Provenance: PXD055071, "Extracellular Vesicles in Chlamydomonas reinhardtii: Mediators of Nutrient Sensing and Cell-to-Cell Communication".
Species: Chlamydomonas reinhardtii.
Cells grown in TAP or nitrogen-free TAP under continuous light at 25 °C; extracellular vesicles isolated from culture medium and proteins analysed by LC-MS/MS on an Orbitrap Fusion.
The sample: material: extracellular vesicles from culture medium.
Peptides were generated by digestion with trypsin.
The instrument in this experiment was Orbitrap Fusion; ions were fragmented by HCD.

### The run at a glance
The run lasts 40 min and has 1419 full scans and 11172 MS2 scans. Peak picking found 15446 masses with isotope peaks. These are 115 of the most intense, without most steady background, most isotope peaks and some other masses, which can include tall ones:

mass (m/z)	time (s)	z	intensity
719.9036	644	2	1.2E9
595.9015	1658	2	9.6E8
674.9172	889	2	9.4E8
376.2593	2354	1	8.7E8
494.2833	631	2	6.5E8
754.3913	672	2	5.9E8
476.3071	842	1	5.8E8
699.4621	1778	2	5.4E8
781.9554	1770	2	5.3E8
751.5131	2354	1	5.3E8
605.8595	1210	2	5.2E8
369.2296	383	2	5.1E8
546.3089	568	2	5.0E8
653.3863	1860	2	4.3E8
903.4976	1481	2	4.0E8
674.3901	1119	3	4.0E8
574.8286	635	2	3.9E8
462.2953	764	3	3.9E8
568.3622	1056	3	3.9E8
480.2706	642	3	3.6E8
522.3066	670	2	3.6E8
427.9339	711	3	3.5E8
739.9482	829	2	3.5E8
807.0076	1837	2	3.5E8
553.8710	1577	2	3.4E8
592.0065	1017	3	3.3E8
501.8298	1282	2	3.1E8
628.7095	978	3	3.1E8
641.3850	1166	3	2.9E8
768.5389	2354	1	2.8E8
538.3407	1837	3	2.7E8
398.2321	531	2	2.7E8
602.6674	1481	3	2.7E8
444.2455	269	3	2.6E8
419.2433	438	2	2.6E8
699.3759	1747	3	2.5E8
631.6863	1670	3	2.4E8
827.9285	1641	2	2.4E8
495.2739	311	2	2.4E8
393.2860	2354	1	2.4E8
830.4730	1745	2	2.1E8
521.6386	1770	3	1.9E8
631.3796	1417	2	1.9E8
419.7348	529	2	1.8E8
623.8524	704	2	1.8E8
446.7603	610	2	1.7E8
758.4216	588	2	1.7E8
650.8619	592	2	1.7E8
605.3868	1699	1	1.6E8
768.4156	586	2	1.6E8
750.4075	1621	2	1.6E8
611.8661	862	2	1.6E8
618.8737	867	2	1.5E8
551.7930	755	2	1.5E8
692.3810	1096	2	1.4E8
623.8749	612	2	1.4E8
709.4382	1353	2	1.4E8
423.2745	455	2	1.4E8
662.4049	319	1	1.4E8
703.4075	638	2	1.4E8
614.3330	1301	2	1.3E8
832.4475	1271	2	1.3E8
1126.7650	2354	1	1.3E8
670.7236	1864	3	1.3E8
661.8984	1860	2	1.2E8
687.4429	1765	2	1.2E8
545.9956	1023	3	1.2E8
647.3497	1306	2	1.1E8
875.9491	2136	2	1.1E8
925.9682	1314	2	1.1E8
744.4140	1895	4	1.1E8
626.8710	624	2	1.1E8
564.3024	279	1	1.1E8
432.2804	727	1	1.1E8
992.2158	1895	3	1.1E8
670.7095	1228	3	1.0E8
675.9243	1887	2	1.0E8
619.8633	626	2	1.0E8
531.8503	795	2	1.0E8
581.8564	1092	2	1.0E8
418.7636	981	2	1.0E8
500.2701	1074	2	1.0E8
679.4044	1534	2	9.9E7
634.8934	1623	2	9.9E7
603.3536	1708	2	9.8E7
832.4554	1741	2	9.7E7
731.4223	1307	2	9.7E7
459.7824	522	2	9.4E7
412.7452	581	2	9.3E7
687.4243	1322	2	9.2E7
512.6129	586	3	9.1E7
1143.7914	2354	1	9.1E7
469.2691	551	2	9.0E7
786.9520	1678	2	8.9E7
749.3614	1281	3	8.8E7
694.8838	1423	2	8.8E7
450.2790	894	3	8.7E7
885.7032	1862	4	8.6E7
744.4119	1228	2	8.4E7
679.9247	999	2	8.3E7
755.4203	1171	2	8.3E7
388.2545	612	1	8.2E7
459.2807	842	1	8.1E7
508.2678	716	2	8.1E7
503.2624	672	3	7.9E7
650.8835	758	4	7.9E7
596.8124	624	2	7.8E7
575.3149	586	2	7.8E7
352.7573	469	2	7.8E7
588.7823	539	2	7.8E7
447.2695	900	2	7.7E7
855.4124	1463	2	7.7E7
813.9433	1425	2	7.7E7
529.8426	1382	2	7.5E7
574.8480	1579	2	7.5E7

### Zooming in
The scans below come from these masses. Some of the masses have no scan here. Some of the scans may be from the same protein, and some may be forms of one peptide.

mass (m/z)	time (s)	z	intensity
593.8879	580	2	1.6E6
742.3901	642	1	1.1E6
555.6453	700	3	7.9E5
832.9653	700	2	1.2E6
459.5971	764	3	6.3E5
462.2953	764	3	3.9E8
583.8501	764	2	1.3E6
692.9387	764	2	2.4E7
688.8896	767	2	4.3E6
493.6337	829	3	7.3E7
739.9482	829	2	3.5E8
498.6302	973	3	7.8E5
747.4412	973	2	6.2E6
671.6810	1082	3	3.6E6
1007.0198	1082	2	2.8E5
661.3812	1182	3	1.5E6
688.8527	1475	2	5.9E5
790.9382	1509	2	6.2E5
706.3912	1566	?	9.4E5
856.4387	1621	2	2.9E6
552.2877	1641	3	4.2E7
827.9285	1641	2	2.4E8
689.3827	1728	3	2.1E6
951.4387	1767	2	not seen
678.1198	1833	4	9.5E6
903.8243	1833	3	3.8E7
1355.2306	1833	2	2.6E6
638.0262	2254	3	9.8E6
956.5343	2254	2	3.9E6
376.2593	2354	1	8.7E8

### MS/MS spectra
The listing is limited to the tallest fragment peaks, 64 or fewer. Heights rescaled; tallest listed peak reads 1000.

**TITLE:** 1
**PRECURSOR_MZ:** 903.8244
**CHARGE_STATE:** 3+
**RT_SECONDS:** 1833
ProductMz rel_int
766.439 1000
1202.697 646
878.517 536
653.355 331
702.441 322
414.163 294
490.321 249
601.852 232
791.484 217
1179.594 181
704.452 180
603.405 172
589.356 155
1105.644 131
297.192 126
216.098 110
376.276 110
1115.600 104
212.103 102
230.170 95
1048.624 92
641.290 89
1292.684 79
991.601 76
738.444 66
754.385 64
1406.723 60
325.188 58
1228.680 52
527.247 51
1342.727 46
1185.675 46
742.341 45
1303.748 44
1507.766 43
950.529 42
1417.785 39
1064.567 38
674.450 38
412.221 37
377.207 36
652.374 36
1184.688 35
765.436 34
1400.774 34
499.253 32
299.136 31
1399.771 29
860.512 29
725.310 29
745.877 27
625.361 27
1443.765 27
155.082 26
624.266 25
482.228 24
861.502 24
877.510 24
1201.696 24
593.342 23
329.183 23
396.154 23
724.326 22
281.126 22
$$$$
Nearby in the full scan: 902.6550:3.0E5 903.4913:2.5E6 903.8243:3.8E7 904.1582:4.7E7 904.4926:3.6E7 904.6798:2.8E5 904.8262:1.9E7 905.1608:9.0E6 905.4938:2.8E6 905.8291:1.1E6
Interpretation: [+229.1629]-M[+15.9949]LYIPSNDLNTPGGISSTLNK[+229.1629] 99%
From: Uncharacterized protein (CHLRE_07g321400v5, A0A2K3DJ22)
Fragment ions:
* 155.082 = int(PG)
* 212.103 = int(PGG)
* 216.098 = int(NT)
* 230.170 = whole tag
* 281.126 = int(PSN-H2O)
* 299.136 = int(PSN)
* 325.188 = int(PGGI)
* 329.183 = int(LNT)
* 376.276 = y1
* 377.207 = b1
* 412.221 = int(IPSN)
* 414.163 = int(PSND)
* 490.321 = y2
* 499.253 = int(PGGISS)
* 527.247 = int(PSNDL)
* 589.356 = b3-CH4SO
* 593.342 = y10-NH3++
* 601.852 = y10++
* 603.405 = y3
* 625.361 = a3
* 641.290 = int(PSNDLN)
* 652.374 = y11++
* 653.355 = b3
* 702.441 = b4-CH4SO
* 704.452 = y4
* 738.444 = a4
* 766.439 = b4
* 791.484 = y5
* 860.512 = y6-H2O
* 878.517 = y6
* 950.529 = b6
* 991.601 = y7
* 1048.624 = y8
* 1064.567 = b7
* 1105.644 = y9
* 1115.600 = b8-CH4SO
* 1179.594 = b8
* 1184.688 = y10-H2O
* 1185.675 = y10-NH3
* 1202.697 = y10
* 1228.680 = b9-CH4SO
* 1292.684 = b9
* 1303.748 = y11
* 1342.727 = b10-CH4SO
* 1399.771 = y12-H2O
* 1400.774 = y12-NH3
* 1406.723 = b10
* 1417.785 = y12
* 1443.765 = b11-CH4SO
* 1507.766 = b11

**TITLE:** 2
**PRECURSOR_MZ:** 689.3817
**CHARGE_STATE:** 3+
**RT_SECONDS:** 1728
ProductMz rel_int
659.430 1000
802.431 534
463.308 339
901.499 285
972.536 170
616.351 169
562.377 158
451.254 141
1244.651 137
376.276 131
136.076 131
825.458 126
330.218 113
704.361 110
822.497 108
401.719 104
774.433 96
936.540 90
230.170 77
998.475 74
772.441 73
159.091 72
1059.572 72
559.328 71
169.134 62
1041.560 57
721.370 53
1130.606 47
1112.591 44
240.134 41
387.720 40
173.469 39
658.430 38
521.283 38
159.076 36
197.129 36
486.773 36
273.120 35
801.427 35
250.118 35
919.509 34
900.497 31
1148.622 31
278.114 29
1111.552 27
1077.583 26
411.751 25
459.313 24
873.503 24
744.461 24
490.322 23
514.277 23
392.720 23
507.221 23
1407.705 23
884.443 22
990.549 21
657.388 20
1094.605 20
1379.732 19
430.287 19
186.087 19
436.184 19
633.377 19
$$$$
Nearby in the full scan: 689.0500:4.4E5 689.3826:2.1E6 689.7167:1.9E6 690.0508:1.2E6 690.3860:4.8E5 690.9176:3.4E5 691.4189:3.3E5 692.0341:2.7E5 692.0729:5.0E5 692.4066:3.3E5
Interpretation: [+229.1629]-SIEGWVASANYPVSK[+229.1629] 99%
From: Uncharacterized protein (CHLRE_07g321400v5, A0A2K3DJ22)
Fragment ions:
* 136.076 = immonium Y
* 159.076 = int(AS)
* 159.091 = immonium W
* 169.134 = int(PV-CO)
* 186.087 = int(AN)
* 197.129 = int(PV)
* 230.170 = whole tag
* 250.118 = int(NY-CO)
* 273.120 = int(SAN)
* 278.114 = int(NY)
* 330.218 = y4++
* 376.276 = y1
* 411.751 = y5++
* 430.287 = b2
* 436.184 = int(SANY)
* 463.308 = y2
* 559.328 = b3
* 562.377 = y3
* 616.351 = b4
* 659.430 = y4
* 774.433 = a5
* 802.431 = b5
* 822.497 = y5
* 873.503 = a6
* 901.499 = b6
* 919.509 = y6-NH3
* 936.540 = y6
* 972.536 = b7
* 990.549 = y7-NH3
* 1041.560 = b8-H2O
* 1059.572 = b8
* 1077.583 = y8-NH3
* 1094.605 = y8
* 1112.591 = b9-H2O
* 1130.606 = b9
* 1148.622 = y9-NH3
* 1244.651 = b10
* 1407.705 = b11

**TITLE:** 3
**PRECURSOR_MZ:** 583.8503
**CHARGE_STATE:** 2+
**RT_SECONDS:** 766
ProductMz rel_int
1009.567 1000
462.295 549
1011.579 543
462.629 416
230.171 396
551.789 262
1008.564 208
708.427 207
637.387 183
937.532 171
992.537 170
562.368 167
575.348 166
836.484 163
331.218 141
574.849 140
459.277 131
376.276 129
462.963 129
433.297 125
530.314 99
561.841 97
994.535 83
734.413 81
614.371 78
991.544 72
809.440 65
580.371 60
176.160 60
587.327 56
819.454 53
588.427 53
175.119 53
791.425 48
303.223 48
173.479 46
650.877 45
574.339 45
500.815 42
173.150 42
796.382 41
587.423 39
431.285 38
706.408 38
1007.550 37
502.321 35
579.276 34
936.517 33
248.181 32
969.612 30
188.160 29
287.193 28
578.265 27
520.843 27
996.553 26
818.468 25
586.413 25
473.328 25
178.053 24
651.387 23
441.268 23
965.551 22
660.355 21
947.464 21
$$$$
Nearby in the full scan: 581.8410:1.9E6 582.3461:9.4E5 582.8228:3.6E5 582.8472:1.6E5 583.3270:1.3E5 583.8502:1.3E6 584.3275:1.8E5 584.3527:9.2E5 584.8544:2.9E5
Interpretation: [+229.1629]-TQAGFGK[+229.1629] 99%
From: Uncharacterized protein (CHLRE_07g321400v5, A0A2K3DJ22)
Fragment ions:
* 230.171 = whole tag
* 303.223 = a1
* 331.218 = b1
* 376.276 = y1
* 431.285 = a2
* 433.297 = y2
* 441.268 = b2-H2O
* 459.277 = b2
* 502.321 = a3
* 530.314 = b3
* 574.849 = prec-H2O++
* 575.348 = prec-H2O++ isotope
* 580.371 = y3
* 637.387 = y4
* 708.427 = y5
* 791.425 = b6
* 819.454 = y6-NH3
* 836.484 = y6

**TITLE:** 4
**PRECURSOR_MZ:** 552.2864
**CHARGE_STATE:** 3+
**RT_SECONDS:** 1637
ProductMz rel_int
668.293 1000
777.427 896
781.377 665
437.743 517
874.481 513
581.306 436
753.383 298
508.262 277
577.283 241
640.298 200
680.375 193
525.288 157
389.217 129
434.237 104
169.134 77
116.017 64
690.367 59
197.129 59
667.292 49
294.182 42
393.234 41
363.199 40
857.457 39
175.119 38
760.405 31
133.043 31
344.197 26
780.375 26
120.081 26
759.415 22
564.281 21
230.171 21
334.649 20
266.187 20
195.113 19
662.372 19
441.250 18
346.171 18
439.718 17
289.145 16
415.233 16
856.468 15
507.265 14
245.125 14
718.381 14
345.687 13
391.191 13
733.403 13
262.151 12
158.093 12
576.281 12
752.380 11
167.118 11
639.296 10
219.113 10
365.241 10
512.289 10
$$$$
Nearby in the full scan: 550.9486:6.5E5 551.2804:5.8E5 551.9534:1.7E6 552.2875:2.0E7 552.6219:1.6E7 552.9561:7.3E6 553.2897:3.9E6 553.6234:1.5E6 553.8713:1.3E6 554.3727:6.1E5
Interpretation: [+229.1629]-YDC[+57.0215]LPPVFATSR 99%
From: Uncharacterized protein (CHLRE_07g321400v5, A0A2K3DJ22)
Fragment ions:
* 120.081 = immonium F
* 133.043 = immonium C(cam)
* 158.093 = y1-NH3
* 167.118 = int(PP-CO)
* 169.134 = int(PV-CO)
* 175.119 = y1
* 195.113 = int(PP)
* 197.129 = int(PV)
* 219.113 = int(FA)
* 230.171 = whole tag
* 245.125 = y2-NH3
* 262.151 = y2
* 294.182 = int(PPV)
* 344.197 = int(PVF)
* 346.171 = y3-NH3
* 363.199 = y3
* 365.241 = a1
* 389.217 = y7++
* 393.234 = b1
* 415.233 = int(PVFA)
* 434.237 = y4
* 437.743 = y8++
* 441.250 = int(PPVF)
* 508.262 = b2
* 512.289 = int(PPVFA)
* 564.281 = y5-NH3
* 581.306 = y5
* 640.298 = a3
* 668.293 = b3
* 680.375 = y6
* 753.383 = a4
* 759.415 = y7-H2O
* 760.405 = y7-NH3
* 777.427 = y7
* 781.377 = b4
* 856.468 = y8-H2O
* 857.457 = y8-NH3
* 874.481 = y8

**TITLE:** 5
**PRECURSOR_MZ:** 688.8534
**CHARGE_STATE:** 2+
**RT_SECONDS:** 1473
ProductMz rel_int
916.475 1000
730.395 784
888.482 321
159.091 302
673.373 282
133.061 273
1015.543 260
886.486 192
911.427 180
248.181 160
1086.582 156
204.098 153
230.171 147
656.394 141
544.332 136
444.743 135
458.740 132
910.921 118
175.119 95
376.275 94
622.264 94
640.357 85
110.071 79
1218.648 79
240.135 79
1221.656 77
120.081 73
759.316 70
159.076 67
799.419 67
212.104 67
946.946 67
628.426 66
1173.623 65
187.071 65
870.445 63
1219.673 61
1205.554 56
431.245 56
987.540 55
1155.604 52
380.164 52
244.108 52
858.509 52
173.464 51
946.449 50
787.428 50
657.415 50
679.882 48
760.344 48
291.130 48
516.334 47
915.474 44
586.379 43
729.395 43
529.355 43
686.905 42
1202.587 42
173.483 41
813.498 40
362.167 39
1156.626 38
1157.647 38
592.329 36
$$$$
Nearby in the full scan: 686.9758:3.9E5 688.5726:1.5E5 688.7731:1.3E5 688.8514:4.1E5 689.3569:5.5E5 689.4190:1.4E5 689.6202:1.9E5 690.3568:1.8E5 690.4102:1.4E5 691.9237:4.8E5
Interpretation: [+229.1629]-NSIEGWVASAN 99%
From: Uncharacterized protein (CHLRE_07g321400v5, A0A2K3DJ22)
Fragment ions:
* 133.061 = y1
* 159.076 = int(AS)
* 159.091 = immonium W
* 187.071 = y2-NH3
* 204.098 = y2
* 230.171 = whole tag
* 244.108 = int(GW)
* 291.130 = y3
* 362.167 = y4
* 431.245 = b2
* 516.334 = a3
* 544.332 = b3
* 673.373 = b4
* 730.395 = b5
* 888.482 = a6
* 916.475 = b6
* 1015.543 = b7
* 1086.582 = b8
* 1155.604 = b9-H2O
* 1173.623 = b9

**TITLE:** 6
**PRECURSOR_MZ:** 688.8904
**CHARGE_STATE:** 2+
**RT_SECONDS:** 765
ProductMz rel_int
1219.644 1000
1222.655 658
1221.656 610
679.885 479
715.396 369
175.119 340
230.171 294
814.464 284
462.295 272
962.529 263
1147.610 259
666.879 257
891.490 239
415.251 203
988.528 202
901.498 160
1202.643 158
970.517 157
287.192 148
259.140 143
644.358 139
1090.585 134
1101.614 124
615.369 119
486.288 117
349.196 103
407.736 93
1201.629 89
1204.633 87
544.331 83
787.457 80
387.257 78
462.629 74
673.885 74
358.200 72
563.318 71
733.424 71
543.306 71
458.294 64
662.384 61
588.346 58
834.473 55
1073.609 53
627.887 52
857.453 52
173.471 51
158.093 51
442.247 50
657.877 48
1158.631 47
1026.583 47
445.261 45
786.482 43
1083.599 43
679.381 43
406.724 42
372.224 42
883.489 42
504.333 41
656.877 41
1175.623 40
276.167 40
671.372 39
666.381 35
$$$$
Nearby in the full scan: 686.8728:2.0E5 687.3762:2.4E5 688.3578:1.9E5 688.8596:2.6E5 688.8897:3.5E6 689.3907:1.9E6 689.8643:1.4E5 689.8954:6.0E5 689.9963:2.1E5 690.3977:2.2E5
Interpretation: [+229.1629]-GQAGTAVSSLTR 99%
From: Uncharacterized protein (CHLRE_07g321400v5, A0A2K3DJ22)
Fragment ions:
* 158.093 = y1-NH3
* 175.119 = y1
* 230.171 = whole tag
* 259.140 = y2-NH3
* 276.167 = y2
* 287.192 = b1
* 372.224 = y3-NH3
* 387.257 = a2
* 415.251 = b2
* 458.294 = a3
* 486.288 = b3
* 543.306 = b4
* 563.318 = y5
* 644.358 = b5
* 662.384 = y6
* 679.885 = prec-H2O++
* 715.396 = b6
* 733.424 = y7
* 814.464 = b7
* 834.473 = y8
* 883.489 = b8-H2O
* 891.490 = y9
* 901.498 = b8
* 962.529 = y10
* 970.517 = b9-H2O
* 988.528 = b9
* 1083.599 = b10-H2O
* 1090.585 = y11
* 1101.614 = b10

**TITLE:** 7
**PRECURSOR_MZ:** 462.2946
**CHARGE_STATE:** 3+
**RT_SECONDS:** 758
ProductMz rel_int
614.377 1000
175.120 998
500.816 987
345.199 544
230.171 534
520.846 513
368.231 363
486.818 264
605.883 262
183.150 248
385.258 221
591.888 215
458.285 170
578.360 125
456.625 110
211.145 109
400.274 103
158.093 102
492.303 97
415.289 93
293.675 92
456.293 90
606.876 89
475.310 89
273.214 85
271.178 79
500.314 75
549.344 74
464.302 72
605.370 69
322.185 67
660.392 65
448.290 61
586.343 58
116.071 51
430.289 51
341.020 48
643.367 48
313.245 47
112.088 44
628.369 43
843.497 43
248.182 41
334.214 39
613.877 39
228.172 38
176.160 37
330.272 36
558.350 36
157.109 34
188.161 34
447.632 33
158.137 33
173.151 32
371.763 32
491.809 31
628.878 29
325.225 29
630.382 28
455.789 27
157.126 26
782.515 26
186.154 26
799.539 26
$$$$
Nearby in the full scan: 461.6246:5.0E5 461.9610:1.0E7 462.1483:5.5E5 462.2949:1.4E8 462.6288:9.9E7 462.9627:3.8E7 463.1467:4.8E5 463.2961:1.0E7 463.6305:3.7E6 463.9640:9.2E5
Interpretation: [+229.1629]-DLQGK[+229.1629]PIR 99%
From: Uncharacterized protein (CHLRE_07g321400v5, A0A2K3DJ22)
Fragment ions:
* 112.088 = immonium R-NH3
* 157.109 = y1-H2O
* 158.093 = y1-NH3
* 175.120 = y1
* 183.150 = int(PI-CO)
* 211.145 = int(PI)
* 230.171 = whole tag
* 271.178 = y2-NH3
* 345.199 = b1
* 368.231 = y3-NH3
* 371.763 = y4++
* 385.258 = y3
* 400.274 = y5++
* 415.289 = int(GK[+229.1629])
* 430.289 = a2
* 455.789 = y6-NH3++
* 456.293 = prec-H2O+++
* 456.625 = prec-NH3+++
* 458.285 = b2
* 464.302 = y6++
* 491.809 = b5-H2O++
* 492.303 = b5-NH3++
* 500.816 = b5++
* 520.846 = y7++
* 549.344 = b6++
* 558.350 = a3
* 586.343 = b3
* 605.883 = b7++
* 643.367 = b4
* 782.515 = y5-NH3
* 799.539 = y5

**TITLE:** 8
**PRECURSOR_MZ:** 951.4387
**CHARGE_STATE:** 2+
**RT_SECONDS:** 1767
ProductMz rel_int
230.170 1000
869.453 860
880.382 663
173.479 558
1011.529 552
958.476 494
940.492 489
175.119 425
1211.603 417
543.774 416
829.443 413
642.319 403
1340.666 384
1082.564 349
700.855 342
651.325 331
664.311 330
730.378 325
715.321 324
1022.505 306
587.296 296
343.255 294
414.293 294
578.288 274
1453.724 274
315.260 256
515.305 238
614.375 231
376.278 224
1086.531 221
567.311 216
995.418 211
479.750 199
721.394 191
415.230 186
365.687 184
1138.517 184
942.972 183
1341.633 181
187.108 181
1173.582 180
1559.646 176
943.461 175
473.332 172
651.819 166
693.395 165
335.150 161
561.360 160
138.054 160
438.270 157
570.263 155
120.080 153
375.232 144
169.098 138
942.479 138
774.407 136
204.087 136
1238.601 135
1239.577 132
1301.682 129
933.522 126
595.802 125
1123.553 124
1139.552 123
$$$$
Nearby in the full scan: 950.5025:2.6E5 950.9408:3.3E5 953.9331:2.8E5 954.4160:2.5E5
Interpretation: [+229.1629]-IAFC[+57.0215]WN[+0.9840]TDC[+57.0215]ESLR 99%
From: Uncharacterized protein (CHLRE_07g321400v5, A0A2K3DJ22)
Fragment ions:
* 120.080 = immonium F
* 175.119 = y1
* 230.170 = whole tag
* 315.260 = a1
* 343.255 = b1
* 375.232 = y3
* 414.293 = b2
* 561.360 = b3
* 664.311 = y5
* 693.395 = a4
* 721.394 = b4
* 880.382 = y7
* 995.418 = y8
* 1022.505 = b6
* 1123.553 = b7
* 1559.646 = y12

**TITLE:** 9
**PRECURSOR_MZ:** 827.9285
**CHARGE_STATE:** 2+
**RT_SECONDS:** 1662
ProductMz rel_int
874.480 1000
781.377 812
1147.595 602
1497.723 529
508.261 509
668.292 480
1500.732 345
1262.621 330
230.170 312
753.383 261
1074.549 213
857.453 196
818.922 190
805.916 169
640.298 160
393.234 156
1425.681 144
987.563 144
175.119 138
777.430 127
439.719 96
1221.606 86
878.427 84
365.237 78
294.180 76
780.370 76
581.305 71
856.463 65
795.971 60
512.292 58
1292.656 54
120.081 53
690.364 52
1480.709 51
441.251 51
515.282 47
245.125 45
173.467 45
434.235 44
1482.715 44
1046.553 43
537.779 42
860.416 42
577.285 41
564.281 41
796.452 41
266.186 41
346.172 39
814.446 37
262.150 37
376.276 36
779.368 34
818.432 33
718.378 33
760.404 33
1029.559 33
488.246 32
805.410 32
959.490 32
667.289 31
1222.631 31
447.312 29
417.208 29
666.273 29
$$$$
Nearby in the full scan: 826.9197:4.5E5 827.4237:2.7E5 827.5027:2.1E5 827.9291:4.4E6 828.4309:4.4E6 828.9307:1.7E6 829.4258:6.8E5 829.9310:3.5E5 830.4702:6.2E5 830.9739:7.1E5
Same neutral mass as scan 4, in a different charge state and at about the same time. Recurring here: scan 4's b3, b4, y1, y2, y4, y5, y7 and y8.
Interpretation: [+229.1629]-YDC[+57.0215]LPPVFATSR 99%
From: Uncharacterized protein (CHLRE_07g321400v5, A0A2K3DJ22)
Fragment ions:
* 120.081 = immonium F
* 175.119 = y1
* 230.170 = whole tag
* 245.125 = y2-NH3
* 262.150 = y2
* 294.180 = int(PPV)
* 346.172 = y3-NH3
* 365.237 = a1
* 393.234 = b1
* 417.208 = y4-NH3
* 434.235 = y4
* 441.251 = int(PPVF)
* 508.261 = b2
* 564.281 = y5-NH3
* 581.305 = y5
* 640.298 = a3
* 668.292 = b3
* 753.383 = a4
* 760.404 = y7-NH3
* 777.430 = y7
* 781.377 = b4
* 818.922 = prec-H2O++
* 856.463 = y8-H2O
* 857.453 = y8-NH3
* 860.416 = b5-H2O
* 874.480 = y8
* 878.427 = b5
* 987.563 = y9
* 1046.553 = a7
* 1074.549 = b7
* 1147.595 = y10
* 1262.621 = y11
* 1292.656 = b9

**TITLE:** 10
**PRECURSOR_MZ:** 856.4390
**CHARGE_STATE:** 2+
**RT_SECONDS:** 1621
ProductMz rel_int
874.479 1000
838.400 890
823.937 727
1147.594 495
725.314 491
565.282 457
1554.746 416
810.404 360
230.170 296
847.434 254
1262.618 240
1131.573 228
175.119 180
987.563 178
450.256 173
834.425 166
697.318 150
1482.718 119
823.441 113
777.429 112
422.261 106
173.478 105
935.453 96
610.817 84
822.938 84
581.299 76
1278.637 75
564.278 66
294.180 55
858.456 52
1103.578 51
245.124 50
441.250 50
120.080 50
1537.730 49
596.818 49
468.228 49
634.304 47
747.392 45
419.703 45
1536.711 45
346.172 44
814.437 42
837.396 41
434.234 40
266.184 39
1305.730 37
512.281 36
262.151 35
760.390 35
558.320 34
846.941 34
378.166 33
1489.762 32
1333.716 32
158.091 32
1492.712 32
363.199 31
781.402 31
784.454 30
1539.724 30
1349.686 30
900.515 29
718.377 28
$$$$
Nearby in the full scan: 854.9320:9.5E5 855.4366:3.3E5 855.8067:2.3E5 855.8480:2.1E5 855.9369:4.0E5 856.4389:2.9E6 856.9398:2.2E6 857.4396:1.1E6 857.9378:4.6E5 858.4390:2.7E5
Interpretation: none found

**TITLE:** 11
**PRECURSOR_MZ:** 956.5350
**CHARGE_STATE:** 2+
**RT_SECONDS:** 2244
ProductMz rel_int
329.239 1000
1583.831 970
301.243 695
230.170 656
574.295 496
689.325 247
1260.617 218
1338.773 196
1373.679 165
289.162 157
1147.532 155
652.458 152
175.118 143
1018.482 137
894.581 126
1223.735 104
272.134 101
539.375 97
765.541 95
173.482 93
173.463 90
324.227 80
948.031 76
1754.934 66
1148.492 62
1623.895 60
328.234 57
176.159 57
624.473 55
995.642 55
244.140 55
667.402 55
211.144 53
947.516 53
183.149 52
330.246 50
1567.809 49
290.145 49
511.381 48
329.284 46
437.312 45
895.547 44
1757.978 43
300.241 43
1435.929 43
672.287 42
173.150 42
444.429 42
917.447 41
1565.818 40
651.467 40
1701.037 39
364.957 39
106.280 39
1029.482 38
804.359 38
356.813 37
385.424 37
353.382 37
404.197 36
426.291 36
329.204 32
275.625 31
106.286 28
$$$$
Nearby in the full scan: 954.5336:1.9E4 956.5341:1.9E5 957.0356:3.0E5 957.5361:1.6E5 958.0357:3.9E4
Interpretation: [+229.1629]-VPILLETIDDLGN[+0.9840]NR 98%
From: Uncharacterized protein (CHLRE_07g321400v5, A0A2K3DJ22)
Fragment ions:
* 175.118 = y1
* 183.149 = int(PI-CO)
* 211.144 = int(PI)
* 230.170 = whole tag
* 272.134 = y2-NH3
* 289.162 = y2
* 301.243 = a1
* 324.227 = int(PIL)
* 329.239 = b1
* 426.291 = b2
* 437.312 = int(PILL)
* 511.381 = a3
* 539.375 = b3
* 574.295 = y5
* 652.458 = b4
* 667.402 = int(PILLET)
* 672.287 = y6-NH3
* 689.325 = y6
* 765.541 = b5
* 804.359 = y7
* 894.581 = b6
* 917.447 = y8
* 947.516 = prec-H2O++
* 948.031 = prec-NH3++
* 995.642 = b7
* 1018.482 = y9
* 1147.532 = y10
* 1223.735 = b9
* 1260.617 = y11
* 1338.773 = b10
* 1373.679 = y12
* 1565.818 = y14-H2O
* 1583.831 = y14
* 1623.895 = b13

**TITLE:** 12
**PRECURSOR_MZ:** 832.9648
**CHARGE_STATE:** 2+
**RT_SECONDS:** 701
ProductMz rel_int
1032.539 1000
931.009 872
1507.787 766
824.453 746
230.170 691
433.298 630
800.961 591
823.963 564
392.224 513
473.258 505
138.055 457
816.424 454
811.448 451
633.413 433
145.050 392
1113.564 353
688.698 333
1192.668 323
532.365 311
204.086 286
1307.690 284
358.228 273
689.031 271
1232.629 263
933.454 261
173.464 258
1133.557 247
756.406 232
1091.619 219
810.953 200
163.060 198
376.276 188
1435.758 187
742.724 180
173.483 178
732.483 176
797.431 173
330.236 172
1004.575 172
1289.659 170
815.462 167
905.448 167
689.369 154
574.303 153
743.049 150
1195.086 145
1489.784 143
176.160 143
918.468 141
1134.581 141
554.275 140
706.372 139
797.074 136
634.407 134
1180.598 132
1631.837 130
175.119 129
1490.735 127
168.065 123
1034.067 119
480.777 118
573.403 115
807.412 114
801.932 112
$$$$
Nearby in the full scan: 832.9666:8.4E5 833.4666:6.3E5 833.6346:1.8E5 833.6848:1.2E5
Interpretation: [+229.1629]-QDTSGNTVTVGK[+229.1629] 99%
From: Uncharacterized protein (CHLRE_07g321400v5, A0A2K3DJ22)
Fragment ions:
* 230.170 = whole tag
* 330.236 = a1
* 358.228 = b1
* 376.276 = y1
* 433.298 = y2
* 473.258 = b2
* 532.365 = y3
* 574.303 = b3
* 633.413 = y4
* 732.483 = y5
* 823.963 = prec-H2O++
* 824.453 = prec-NH3++
* 905.448 = a7
* 933.454 = b7
* 1004.575 = y8
* 1091.619 = y9
* 1133.557 = b9
* 1192.668 = y10
* 1232.629 = b10
* 1289.659 = b11
* 1307.690 = y11

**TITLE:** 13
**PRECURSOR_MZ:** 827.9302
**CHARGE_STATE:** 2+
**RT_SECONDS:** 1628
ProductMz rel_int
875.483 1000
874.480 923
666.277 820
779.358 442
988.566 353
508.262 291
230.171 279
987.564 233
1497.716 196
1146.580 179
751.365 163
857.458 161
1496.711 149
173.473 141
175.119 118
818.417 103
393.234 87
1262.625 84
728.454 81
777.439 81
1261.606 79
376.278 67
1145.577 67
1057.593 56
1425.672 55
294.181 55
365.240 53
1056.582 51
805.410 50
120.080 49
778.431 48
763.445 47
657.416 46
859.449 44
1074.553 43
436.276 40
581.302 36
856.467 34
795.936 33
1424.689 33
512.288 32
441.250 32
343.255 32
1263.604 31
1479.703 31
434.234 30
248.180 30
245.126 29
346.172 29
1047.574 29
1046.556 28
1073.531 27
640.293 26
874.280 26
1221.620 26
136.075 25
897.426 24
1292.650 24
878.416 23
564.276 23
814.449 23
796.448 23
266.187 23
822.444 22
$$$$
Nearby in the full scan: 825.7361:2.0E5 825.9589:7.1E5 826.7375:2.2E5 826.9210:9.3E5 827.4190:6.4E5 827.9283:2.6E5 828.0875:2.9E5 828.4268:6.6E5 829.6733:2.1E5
Same precursor as scan 9. The peaks in common include scan 9's b7, b9, y1, y4, y5, y8, y9 and y11.
Interpretation: [+229.1629]-YDC[+57.0215]LPPVFATSR 99%
From: Uncharacterized protein (CHLRE_07g321400v5, A0A2K3DJ22)
Fragment ions:
* 120.080 = immonium F
* 136.075 = immonium Y
* 175.119 = y1
* 230.171 = whole tag
* 245.126 = y2-NH3
* 294.181 = int(PPV)
* 346.172 = y3-NH3
* 365.240 = a1
* 393.234 = b1
* 434.234 = y4
* 441.250 = int(PPVF)
* 508.262 = b2
* 512.288 = int(PPVFA)
* 564.276 = y5-NH3
* 581.302 = y5
* 640.293 = a3
* 856.467 = y8-H2O
* 857.458 = y8-NH3
* 874.480 = y8
* 875.483 = y8 isotope
* 987.564 = y9
* 1046.556 = a7
* 1074.553 = b7
* 1221.620 = b8
* 1262.625 = y11
* 1292.650 = b9

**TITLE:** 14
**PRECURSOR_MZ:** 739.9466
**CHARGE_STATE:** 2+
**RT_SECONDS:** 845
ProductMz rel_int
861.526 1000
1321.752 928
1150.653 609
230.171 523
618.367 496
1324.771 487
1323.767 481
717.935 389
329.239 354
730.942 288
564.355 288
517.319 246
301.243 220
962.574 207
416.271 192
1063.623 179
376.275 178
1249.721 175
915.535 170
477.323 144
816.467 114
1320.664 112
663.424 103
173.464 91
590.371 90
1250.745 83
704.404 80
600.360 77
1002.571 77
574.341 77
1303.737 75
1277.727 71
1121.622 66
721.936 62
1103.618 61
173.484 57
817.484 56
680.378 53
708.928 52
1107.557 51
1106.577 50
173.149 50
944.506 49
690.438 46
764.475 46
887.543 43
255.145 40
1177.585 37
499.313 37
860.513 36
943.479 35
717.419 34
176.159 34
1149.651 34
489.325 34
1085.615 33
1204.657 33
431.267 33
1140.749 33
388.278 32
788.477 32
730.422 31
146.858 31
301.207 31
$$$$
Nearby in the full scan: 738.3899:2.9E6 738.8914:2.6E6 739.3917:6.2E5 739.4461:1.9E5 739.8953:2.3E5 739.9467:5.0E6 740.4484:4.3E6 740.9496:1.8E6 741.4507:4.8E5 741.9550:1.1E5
Interpretation: [+229.1629]-VSTTPTVSTK[+229.1629] 99%
From: Uncharacterized protein (CHLRE_07g321400v5, A0A2K3DJ22)
Fragment ions:
* 230.171 = whole tag
* 301.243 = a1
* 329.239 = b1
* 376.275 = y1
* 388.278 = a2
* 416.271 = b2
* 431.267 = y6++
* 477.323 = y2
* 489.325 = a3
* 499.313 = b3-H2O
* 517.319 = b3
* 564.355 = y3
* 590.371 = a4
* 600.360 = b4-H2O
* 618.367 = b4
* 663.424 = y4
* 730.942 = prec-H2O++
* 764.475 = y5
* 788.477 = a6
* 816.467 = b6
* 861.526 = y6
* 887.543 = a7
* 915.535 = b7
* 962.574 = y7
* 1002.571 = b8
* 1063.623 = y8
* 1085.615 = b9-H2O
* 1103.618 = b9
* 1150.653 = y9

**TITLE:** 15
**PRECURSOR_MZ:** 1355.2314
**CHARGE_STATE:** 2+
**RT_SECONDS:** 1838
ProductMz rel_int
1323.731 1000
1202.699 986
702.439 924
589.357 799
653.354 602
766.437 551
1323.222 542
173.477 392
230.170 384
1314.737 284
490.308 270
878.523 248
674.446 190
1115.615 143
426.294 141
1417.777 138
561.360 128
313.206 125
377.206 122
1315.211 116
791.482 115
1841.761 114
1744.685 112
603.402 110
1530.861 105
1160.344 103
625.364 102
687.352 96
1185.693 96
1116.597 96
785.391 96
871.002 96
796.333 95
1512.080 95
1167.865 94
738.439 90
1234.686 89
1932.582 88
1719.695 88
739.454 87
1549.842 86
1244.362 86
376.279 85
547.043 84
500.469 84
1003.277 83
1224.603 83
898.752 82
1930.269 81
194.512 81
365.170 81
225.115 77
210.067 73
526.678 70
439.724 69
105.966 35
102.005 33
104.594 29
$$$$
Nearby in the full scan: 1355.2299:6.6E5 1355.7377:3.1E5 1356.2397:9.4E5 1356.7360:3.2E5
Same neutral mass as scan 1, at another charge and at about the same time. Recurring here: that scan's b3, b4, y1, y3, y5, y6, y10 and y12.
Interpretation: [+229.1629]-M[+15.9949]LYIPSNDLNTPGGISSTLNK[+229.1629] 99%
From: Uncharacterized protein (CHLRE_07g321400v5, A0A2K3DJ22)
Fragment ions:
* 230.170 = whole tag
* 376.279 = y1
* 377.206 = b1
* 426.294 = b2-CH4SO
* 589.357 = b3-CH4SO
* 603.402 = y3
* 625.364 = a3
* 653.354 = b3
* 702.439 = b4-CH4SO
* 738.439 = a4
* 766.437 = b4
* 791.482 = y5
* 878.523 = y6
* 1202.699 = y10
* 1417.777 = y12
* 1530.861 = y13

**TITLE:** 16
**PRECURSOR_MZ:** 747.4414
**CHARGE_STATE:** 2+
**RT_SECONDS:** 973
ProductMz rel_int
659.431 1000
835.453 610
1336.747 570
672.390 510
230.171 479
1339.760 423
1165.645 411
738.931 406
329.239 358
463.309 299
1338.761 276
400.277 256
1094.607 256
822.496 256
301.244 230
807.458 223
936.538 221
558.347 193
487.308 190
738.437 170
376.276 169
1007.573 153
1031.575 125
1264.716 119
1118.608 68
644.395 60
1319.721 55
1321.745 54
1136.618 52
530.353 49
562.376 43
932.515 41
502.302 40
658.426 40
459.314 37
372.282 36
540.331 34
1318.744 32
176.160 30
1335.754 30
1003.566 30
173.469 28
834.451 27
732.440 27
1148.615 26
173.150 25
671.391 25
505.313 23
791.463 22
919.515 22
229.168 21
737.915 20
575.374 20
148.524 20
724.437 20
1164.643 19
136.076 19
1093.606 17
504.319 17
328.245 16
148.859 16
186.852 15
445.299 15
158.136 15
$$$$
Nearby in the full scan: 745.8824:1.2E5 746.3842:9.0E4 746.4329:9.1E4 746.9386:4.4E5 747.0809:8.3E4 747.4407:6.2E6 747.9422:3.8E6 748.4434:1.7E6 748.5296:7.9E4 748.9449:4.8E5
Against scan 2, the neutral mass is about 572.26 Da lighter. Shared peaks include that scan's y1, y2, y3, y4, y5, y6 and y8. Moved by the same mass: that scan's b6 to 329.239 (b1 here), b7 to 400.277 (b2 here), b8 to 487.308 (b3 here), b9 to 558.347 (b4 here), b10 to 672.390 (b5 here).
Interpretation: [+229.1629]-VASANYPVSK[+229.1629] 99%
From: Uncharacterized protein (CHLRE_07g321400v5, A0A2K3DJ22)
Fragment ions:
* 136.076 = immonium Y
* 230.171 = whole tag
* 301.244 = a1
* 329.239 = b1
* 372.282 = a2
* 376.276 = y1
* 400.277 = b2
* 445.299 = y2-H2O
* 459.314 = a3
* 463.309 = y2
* 487.308 = b3
* 530.353 = a4
* 540.331 = b4-H2O
* 558.347 = b4
* 562.376 = y3
* 644.395 = a5
* 659.431 = y4
* 672.390 = b5
* 738.437 = prec-H2O++
* 738.931 = prec-NH3++
* 807.458 = a6
* 822.496 = y5
* 835.453 = b6
* 919.515 = y6-NH3
* 932.515 = b7
* 936.538 = y6
* 1007.573 = y7
* 1031.575 = b8
* 1094.607 = y8
* 1118.608 = b9
* 1148.615 = y9-NH3
* 1165.645 = y9

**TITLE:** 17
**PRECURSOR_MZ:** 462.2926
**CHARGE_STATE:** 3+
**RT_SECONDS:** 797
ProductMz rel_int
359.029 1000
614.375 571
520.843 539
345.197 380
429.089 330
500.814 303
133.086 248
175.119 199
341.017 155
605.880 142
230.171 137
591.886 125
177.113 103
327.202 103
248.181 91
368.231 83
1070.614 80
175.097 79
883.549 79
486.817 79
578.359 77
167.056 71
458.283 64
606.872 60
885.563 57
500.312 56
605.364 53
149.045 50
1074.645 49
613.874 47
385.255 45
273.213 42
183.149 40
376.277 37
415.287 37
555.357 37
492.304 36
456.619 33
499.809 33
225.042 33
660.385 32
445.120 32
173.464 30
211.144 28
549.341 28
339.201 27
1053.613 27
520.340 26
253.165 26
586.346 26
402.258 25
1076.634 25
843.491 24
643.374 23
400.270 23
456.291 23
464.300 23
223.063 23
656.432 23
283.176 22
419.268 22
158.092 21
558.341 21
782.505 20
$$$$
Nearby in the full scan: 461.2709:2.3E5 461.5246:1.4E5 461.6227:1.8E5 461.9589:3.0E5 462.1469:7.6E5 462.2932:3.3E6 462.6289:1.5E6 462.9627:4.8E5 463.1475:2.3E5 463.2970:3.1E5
Same precursor as scan 7. Shared peaks include scan 7's b5++, b6++, b7++, y1, y3, y5++, y6++ and y7++.
Interpretation: [+229.1629]-DLQGK[+229.1629]PIR 99%
From: Uncharacterized protein (CHLRE_07g321400v5, A0A2K3DJ22)
Fragment ions:
* 158.092 = y1-NH3
* 175.119 = y1
* 230.171 = whole tag
* 345.197 = b1
* 368.231 = y3-NH3
* 385.255 = y3
* 400.270 = y5++
* 456.291 = prec-H2O+++
* 456.619 = prec-NH3+++
* 458.283 = b2
* 464.300 = y6++
* 492.304 = b5-NH3++
* 500.814 = b5++
* 520.843 = y7++
* 549.341 = b6++
* 558.341 = a3
* 586.346 = b3
* 605.880 = b7++
* 656.432 = int(LQGK[+229.1629])
* 782.505 = y5-NH3

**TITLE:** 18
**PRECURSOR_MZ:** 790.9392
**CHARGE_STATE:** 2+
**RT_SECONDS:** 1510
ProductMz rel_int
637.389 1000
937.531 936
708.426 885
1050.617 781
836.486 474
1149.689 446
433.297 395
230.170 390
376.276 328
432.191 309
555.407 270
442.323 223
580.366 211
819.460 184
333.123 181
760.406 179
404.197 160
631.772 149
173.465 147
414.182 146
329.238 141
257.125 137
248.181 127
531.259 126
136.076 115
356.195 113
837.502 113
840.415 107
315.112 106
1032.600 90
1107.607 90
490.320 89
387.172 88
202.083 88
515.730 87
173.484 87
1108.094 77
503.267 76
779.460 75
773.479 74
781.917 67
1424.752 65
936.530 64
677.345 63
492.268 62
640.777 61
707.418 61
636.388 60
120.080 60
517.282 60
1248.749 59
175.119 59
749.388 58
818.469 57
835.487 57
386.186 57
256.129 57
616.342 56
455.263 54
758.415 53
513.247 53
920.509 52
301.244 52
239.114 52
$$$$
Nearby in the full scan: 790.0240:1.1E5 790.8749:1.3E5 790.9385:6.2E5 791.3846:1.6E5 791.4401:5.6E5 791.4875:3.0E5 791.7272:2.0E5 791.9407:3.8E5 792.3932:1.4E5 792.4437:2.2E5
Relative to scan 3, the neutral mass is about 414.18 Da heavier. Shared peaks include scan 3's y1, y2, y3, y4, y5 and y6.
Interpretation: GGSMVVLTQAGFGK[+229.1629] 99%
From: Uncharacterized protein (CHLRE_07g321400v5, A0A2K3DJ22)
Fragment ions:
* 120.080 = immonium F
* 202.083 = b3
* 230.170 = whole tag
* 257.125 = int(QAG)
* 315.112 = b4-H2O
* 333.123 = b4
* 376.276 = y1
* 404.197 = a5
* 414.182 = b5-H2O
* 432.191 = b5
* 433.297 = y2
* 503.267 = a6
* 513.247 = b6-H2O
* 531.259 = b6
* 580.366 = y3
* 637.389 = y4
* 708.426 = y5
* 819.460 = y6-NH3
* 836.486 = y6
* 920.509 = y7-NH3
* 937.531 = y7
* 1032.600 = y8-H2O
* 1050.617 = y8
* 1149.689 = y9
* 1248.749 = y10

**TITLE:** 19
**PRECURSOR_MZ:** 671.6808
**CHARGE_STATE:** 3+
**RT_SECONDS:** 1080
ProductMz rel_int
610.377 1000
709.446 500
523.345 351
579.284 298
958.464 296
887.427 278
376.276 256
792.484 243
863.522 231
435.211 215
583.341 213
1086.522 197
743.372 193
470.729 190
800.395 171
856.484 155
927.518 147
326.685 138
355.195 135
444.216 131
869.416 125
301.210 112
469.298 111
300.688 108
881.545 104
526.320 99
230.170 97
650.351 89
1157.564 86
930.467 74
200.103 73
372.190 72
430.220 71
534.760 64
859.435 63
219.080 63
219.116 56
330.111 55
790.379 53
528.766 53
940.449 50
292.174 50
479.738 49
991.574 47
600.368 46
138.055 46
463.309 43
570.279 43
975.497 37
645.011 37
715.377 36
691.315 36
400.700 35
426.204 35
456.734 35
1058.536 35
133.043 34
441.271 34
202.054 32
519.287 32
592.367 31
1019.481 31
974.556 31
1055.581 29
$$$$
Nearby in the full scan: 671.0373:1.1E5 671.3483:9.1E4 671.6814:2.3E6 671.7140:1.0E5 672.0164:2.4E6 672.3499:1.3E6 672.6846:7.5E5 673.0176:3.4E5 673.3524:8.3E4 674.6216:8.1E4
Interpretation: [+229.1629]-APAGGC[+57.0215]GSAQAM[+15.9949]VSFK[+229.1629] 99%
From: Uncharacterized protein (CHLRE_07g321400v5, A0A2K3DJ22)
Fragment ions:
* 133.043 = immonium C(cam)
* 200.103 = int(AQ)
* 219.080 = int(AM[+15.9949])
* 230.170 = whole tag
* 301.210 = b1
* 376.276 = y1
* 469.298 = b3
* 519.287 = y7-H2O++
* 523.345 = y2
* 526.320 = b4
* 583.341 = b5
* 592.367 = y3-H2O
* 610.377 = y3
* 650.351 = prec-CH4SO+++
* 709.446 = y4
* 715.377 = a6
* 743.372 = b6
* 792.484 = y5-CH4SO
* 800.395 = b7
* 856.484 = y5
* 859.435 = a8
* 863.522 = y6-CH4SO
* 869.416 = b8-H2O
* 887.427 = b8
* 927.518 = y6
* 930.467 = a9
* 940.449 = b9-H2O
* 958.464 = b9
* 991.574 = y7-CH4SO
* 1055.581 = y7
* 1086.522 = b10
* 1157.564 = b11

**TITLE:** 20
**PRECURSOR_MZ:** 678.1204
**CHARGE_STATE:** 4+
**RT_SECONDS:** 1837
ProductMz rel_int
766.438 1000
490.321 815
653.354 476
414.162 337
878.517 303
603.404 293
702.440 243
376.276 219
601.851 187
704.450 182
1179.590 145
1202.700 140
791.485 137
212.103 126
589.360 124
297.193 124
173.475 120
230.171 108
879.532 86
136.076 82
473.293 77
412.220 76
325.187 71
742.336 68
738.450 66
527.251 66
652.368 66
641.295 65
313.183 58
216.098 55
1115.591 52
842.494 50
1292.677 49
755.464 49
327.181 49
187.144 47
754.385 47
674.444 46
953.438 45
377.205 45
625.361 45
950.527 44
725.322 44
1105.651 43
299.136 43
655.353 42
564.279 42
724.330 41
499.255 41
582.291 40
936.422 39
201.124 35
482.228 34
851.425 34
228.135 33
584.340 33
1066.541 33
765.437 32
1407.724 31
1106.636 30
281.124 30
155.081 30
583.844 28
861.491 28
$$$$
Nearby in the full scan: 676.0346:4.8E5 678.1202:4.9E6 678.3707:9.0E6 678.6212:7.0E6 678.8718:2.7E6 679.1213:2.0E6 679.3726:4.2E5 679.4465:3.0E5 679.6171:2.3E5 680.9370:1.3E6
Same neutral mass as scan 1, at another charge and at about the same time. Recurring here: scan 1's y3, y4, y5, y6, y9, y10, y10++ and y11++.
Interpretation: [+229.1629]-M[+15.9949]LYIPSNDLNTPGGISSTLNK[+229.1629] 99%
From: Uncharacterized protein (CHLRE_07g321400v5, A0A2K3DJ22)
Fragment ions:
* 136.076 = immonium Y
* 155.081 = int(PG)
* 201.124 = int(IS)
* 212.103 = int(PGG)
* 216.098 = int(NT)
* 228.135 = int(LN)
* 230.171 = whole tag
* 281.124 = int(PSN-H2O)
* 299.136 = int(PSN)
* 325.187 = int(PGGI)
* 376.276 = y1
* 377.205 = b1
* 412.220 = int(IPSN)
* 414.162 = int(PSND)
* 473.293 = y2-NH3
* 490.321 = y2
* 499.255 = int(PGGISS)
* 527.251 = int(PSNDL)
* 601.851 = y10++
* 603.404 = y3
* 625.361 = a3
* 652.368 = y11++
* 653.354 = b3
* 702.440 = b4-CH4SO
* 704.450 = y4
* 766.438 = b4
* 791.485 = y5
* 861.491 = y6-NH3
* 878.517 = y6
* 950.527 = b6
* 1105.651 = y9
* 1115.591 = b8-CH4SO
* 1179.590 = b8
* 1202.700 = y10
* 1292.677 = b9

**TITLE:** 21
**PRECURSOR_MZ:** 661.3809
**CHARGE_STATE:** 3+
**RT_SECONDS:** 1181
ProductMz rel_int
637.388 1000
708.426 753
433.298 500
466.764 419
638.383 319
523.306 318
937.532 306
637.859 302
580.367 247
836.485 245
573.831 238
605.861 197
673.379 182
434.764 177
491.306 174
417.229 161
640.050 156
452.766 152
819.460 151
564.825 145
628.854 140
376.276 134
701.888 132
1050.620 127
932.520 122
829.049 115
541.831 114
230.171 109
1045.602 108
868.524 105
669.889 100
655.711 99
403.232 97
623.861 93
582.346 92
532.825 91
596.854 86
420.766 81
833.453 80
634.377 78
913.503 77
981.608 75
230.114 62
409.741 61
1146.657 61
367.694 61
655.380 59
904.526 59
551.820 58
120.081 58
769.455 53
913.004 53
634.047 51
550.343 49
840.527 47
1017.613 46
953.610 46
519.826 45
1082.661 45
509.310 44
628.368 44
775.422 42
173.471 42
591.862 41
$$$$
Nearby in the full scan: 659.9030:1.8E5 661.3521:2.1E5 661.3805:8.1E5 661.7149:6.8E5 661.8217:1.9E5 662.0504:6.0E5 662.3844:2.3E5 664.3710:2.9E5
Compared with scan 18, this peptide measures about 401.26 Da heavier. The peaks in common include scan 18's y1, y2, y3, y4, y5, y6, y7 and y8. Shifted by that mass: scan 18's b5 to 833.453 (b6 here), b6 to 932.520 (b7 here).
Interpretation: [+229.1629]-RGGSM[+15.9949]VVLTQAGFGK[+229.1629] 99%
From: Uncharacterized protein (CHLRE_07g321400v5, A0A2K3DJ22)
Fragment ions:
* 120.081 = immonium F
* 230.114 = int(TQ)
* 230.171 = whole tag
* 367.694 = b5++
* 376.276 = y1
* 417.229 = b6++
* 433.298 = y2
* 466.764 = b7++
* 523.306 = b8++
* 564.825 = b9-H2O++
* 573.831 = b9++
* 580.367 = y3
* 628.854 = b10-H2O++
* 637.388 = y4
* 637.859 = b10++
* 640.050 = prec-CH4SO+++
* 655.380 = prec-H2O+++
* 655.711 = prec-NH3+++
* 673.379 = b11++
* 701.888 = b12++
* 708.426 = y5
* 769.455 = b6-CH4SO
* 775.422 = b13++
* 819.460 = y6-NH3
* 833.453 = b6
* 836.485 = y6
* 868.524 = b7-CH4SO
* 904.526 = a7
* 932.520 = b7
* 937.532 = y7
* 981.608 = b8-CH4SO
* 1017.613 = a8
* 1045.602 = b8
* 1050.620 = y8
* 1082.661 = b9-CH4SO
* 1146.657 = b9

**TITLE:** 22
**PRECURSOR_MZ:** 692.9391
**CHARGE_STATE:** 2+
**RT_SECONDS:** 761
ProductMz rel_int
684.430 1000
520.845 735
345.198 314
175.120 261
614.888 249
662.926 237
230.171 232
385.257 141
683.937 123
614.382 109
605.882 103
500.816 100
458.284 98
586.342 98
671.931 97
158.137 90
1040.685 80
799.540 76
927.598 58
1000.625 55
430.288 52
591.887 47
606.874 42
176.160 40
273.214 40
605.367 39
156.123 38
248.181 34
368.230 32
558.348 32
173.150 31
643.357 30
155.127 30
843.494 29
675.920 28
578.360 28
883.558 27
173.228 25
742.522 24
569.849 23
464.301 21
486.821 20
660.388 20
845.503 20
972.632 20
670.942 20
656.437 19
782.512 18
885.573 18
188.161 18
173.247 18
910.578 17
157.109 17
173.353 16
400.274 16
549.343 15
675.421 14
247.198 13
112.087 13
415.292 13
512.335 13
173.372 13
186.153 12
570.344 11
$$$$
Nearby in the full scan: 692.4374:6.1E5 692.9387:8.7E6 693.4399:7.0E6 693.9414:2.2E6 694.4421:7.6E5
Same neutral mass as scan 7, in a different charge state and at about the same time. Shared peaks include scan 7's b6++, b7++, y1, y3, y5, y5++, y6++ and y7++.
Interpretation: [+229.1629]-DLQGK[+229.1629]PIR 99%
From: Uncharacterized protein (CHLRE_07g321400v5, A0A2K3DJ22)
Fragment ions:
* 112.087 = immonium R-NH3
* 157.109 = y1-H2O
* 175.120 = y1
* 230.171 = whole tag
* 345.198 = b1
* 368.230 = y3-NH3
* 385.257 = y3
* 400.274 = y5++
* 415.292 = int(GK[+229.1629])
* 430.288 = a2
* 458.284 = b2
* 464.301 = y6++
* 500.816 = b5++
* 512.335 = y7-NH3++
* 520.845 = y7++
* 549.343 = b6++
* 558.348 = a3
* 586.342 = b3
* 605.882 = b7++
* 656.437 = int(LQGK[+229.1629])
* 683.937 = prec-H2O++
* 684.430 = prec-NH3++
* 742.522 = y4
* 782.512 = y5-NH3
* 799.540 = y5
* 910.578 = y6-NH3
* 927.598 = y6
* 972.632 = a5
* 1000.625 = b5
* 1040.685 = y7

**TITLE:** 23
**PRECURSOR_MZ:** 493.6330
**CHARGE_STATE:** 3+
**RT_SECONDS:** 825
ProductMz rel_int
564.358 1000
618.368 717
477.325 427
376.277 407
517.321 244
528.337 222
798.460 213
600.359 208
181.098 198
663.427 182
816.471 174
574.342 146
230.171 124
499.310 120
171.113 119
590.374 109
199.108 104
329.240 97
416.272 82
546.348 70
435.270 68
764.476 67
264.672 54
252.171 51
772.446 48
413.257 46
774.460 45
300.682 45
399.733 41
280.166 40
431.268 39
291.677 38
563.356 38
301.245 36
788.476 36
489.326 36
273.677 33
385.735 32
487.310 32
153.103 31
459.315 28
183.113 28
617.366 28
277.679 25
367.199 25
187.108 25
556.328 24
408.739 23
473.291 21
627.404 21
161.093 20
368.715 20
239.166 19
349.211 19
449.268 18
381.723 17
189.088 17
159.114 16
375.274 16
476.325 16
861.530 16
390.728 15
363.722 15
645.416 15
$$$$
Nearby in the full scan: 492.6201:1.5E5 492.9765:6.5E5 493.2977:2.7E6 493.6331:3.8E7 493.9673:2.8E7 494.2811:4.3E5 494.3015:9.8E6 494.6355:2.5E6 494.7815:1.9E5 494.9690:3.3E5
The same neutral mass as scan 14, in a different charge state and at about the same time. Shared peaks include scan 14's b6, y1, y2, y3, y4, y5, y6 and y6++.
Interpretation: [+229.1629]-VSTTPTVSTK[+229.1629] 99%
From: Uncharacterized protein (CHLRE_07g321400v5, A0A2K3DJ22)
Fragment ions:
* 159.114 = int(VS-CO)
* 161.093 = int(ST-CO)
* 171.113 = int(TP-CO)
* 181.098 = int(TP-H2O)
* 187.108 = int(VS)
* 189.088 = int(ST)
* 199.108 = int(TP)
* 230.171 = whole tag
* 239.166 = y2++
* 273.677 = y3-H2O++
* 301.245 = a1
* 329.240 = b1
* 376.277 = y1
* 416.272 = b2
* 431.268 = y6++
* 459.315 = y2-H2O
* 477.325 = y2
* 489.326 = a3
* 499.310 = b3-H2O
* 517.321 = b3
* 546.348 = y3-H2O
* 564.358 = y3
* 590.374 = a4
* 600.359 = b4-H2O
* 618.368 = b4
* 645.416 = y4-H2O
* 663.427 = y4
* 764.476 = y5
* 788.476 = a6
* 798.460 = b6-H2O
* 816.471 = b6
* 861.530 = y6

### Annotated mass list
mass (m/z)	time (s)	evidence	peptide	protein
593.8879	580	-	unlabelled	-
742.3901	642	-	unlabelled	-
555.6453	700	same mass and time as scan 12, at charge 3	[+229.1629]-QDTSGNTVTVGK[+229.1629]	Uncharacterized protein (A0A2K3DJ22)
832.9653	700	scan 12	[+229.1629]-QDTSGNTVTVGK[+229.1629]	Uncharacterized protein (A0A2K3DJ22)
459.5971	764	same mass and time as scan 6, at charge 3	[+229.1629]-GQAGTAVSSLTR	Uncharacterized protein (A0A2K3DJ22)
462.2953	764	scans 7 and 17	[+229.1629]-DLQGK[+229.1629]PIR	Uncharacterized protein (A0A2K3DJ22)
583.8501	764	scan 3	[+229.1629]-TQAGFGK[+229.1629]	Uncharacterized protein (A0A2K3DJ22)
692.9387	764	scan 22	[+229.1629]-DLQGK[+229.1629]PIR	Uncharacterized protein (A0A2K3DJ22)
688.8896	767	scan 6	[+229.1629]-GQAGTAVSSLTR	Uncharacterized protein (A0A2K3DJ22)
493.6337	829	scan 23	[+229.1629]-VSTTPTVSTK[+229.1629]	Uncharacterized protein (A0A2K3DJ22)
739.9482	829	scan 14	[+229.1629]-VSTTPTVSTK[+229.1629]	Uncharacterized protein (A0A2K3DJ22)
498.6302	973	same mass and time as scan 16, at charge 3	[+229.1629]-VASANYPVSK[+229.1629]	Uncharacterized protein (A0A2K3DJ22)
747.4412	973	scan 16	[+229.1629]-VASANYPVSK[+229.1629]	Uncharacterized protein (A0A2K3DJ22)
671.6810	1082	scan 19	[+229.1629]-APAGGC[+57.0215]GSAQAM[+15.9949]VSFK[+229.1629]	Uncharacterized protein (A0A2K3DJ22)
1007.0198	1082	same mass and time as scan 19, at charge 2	[+229.1629]-APAGGC[+57.0215]GSAQAM[+15.9949]VSFK[+229.1629]	Uncharacterized protein (A0A2K3DJ22)
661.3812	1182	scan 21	[+229.1629]-RGGSM[+15.9949]VVLTQAGFGK[+229.1629]	Uncharacterized protein (A0A2K3DJ22)
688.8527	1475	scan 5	[+229.1629]-NSIEGWVASAN	Uncharacterized protein (A0A2K3DJ22)
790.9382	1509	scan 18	GGSMVVLTQAGFGK[+229.1629]	Uncharacterized protein (A0A2K3DJ22)
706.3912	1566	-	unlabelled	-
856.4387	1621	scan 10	unlabelled	-
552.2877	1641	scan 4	[+229.1629]-YDC[+57.0215]LPPVFATSR	Uncharacterized protein (A0A2K3DJ22)
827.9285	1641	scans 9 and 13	[+229.1629]-YDC[+57.0215]LPPVFATSR	Uncharacterized protein (A0A2K3DJ22)
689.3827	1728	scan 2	[+229.1629]-SIEGWVASANYPVSK[+229.1629]	Uncharacterized protein (A0A2K3DJ22)
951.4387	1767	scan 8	[+229.1629]-IAFC[+57.0215]WN[+0.9840]TDC[+57.0215]ESLR	Uncharacterized protein (A0A2K3DJ22)
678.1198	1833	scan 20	[+229.1629]-M[+15.9949]LYIPSNDLNTPGGISSTLNK[+229.1629]	Uncharacterized protein (A0A2K3DJ22)
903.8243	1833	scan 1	[+229.1629]-M[+15.9949]LYIPSNDLNTPGGISSTLNK[+229.1629]	Uncharacterized protein (A0A2K3DJ22)
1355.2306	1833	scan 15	[+229.1629]-M[+15.9949]LYIPSNDLNTPGGISSTLNK[+229.1629]	Uncharacterized protein (A0A2K3DJ22)
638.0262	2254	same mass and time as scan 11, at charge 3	[+229.1629]-VPILLETIDDLGN[+0.9840]NR	Uncharacterized protein (A0A2K3DJ22)
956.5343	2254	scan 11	[+229.1629]-VPILLETIDDLGN[+0.9840]NR	Uncharacterized protein (A0A2K3DJ22)
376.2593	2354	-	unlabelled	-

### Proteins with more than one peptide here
- Scans 1, 2, 3, 4, 5, 6, 7, 8, 9, 11, 12, 13, 14, 15, 16, 17, 18, 19, 20, 21, 22 and 23: 15 peptides of Uncharacterized protein (CHLRE_07g321400v5, A0A2K3DJ22). These scans cover residues 174-189, 209-229, 245-259, 489-500, 547-558, 618-627, 1041-1056, 1086-1106, 1226-1240 and 1268-1279 of its 1914 residues.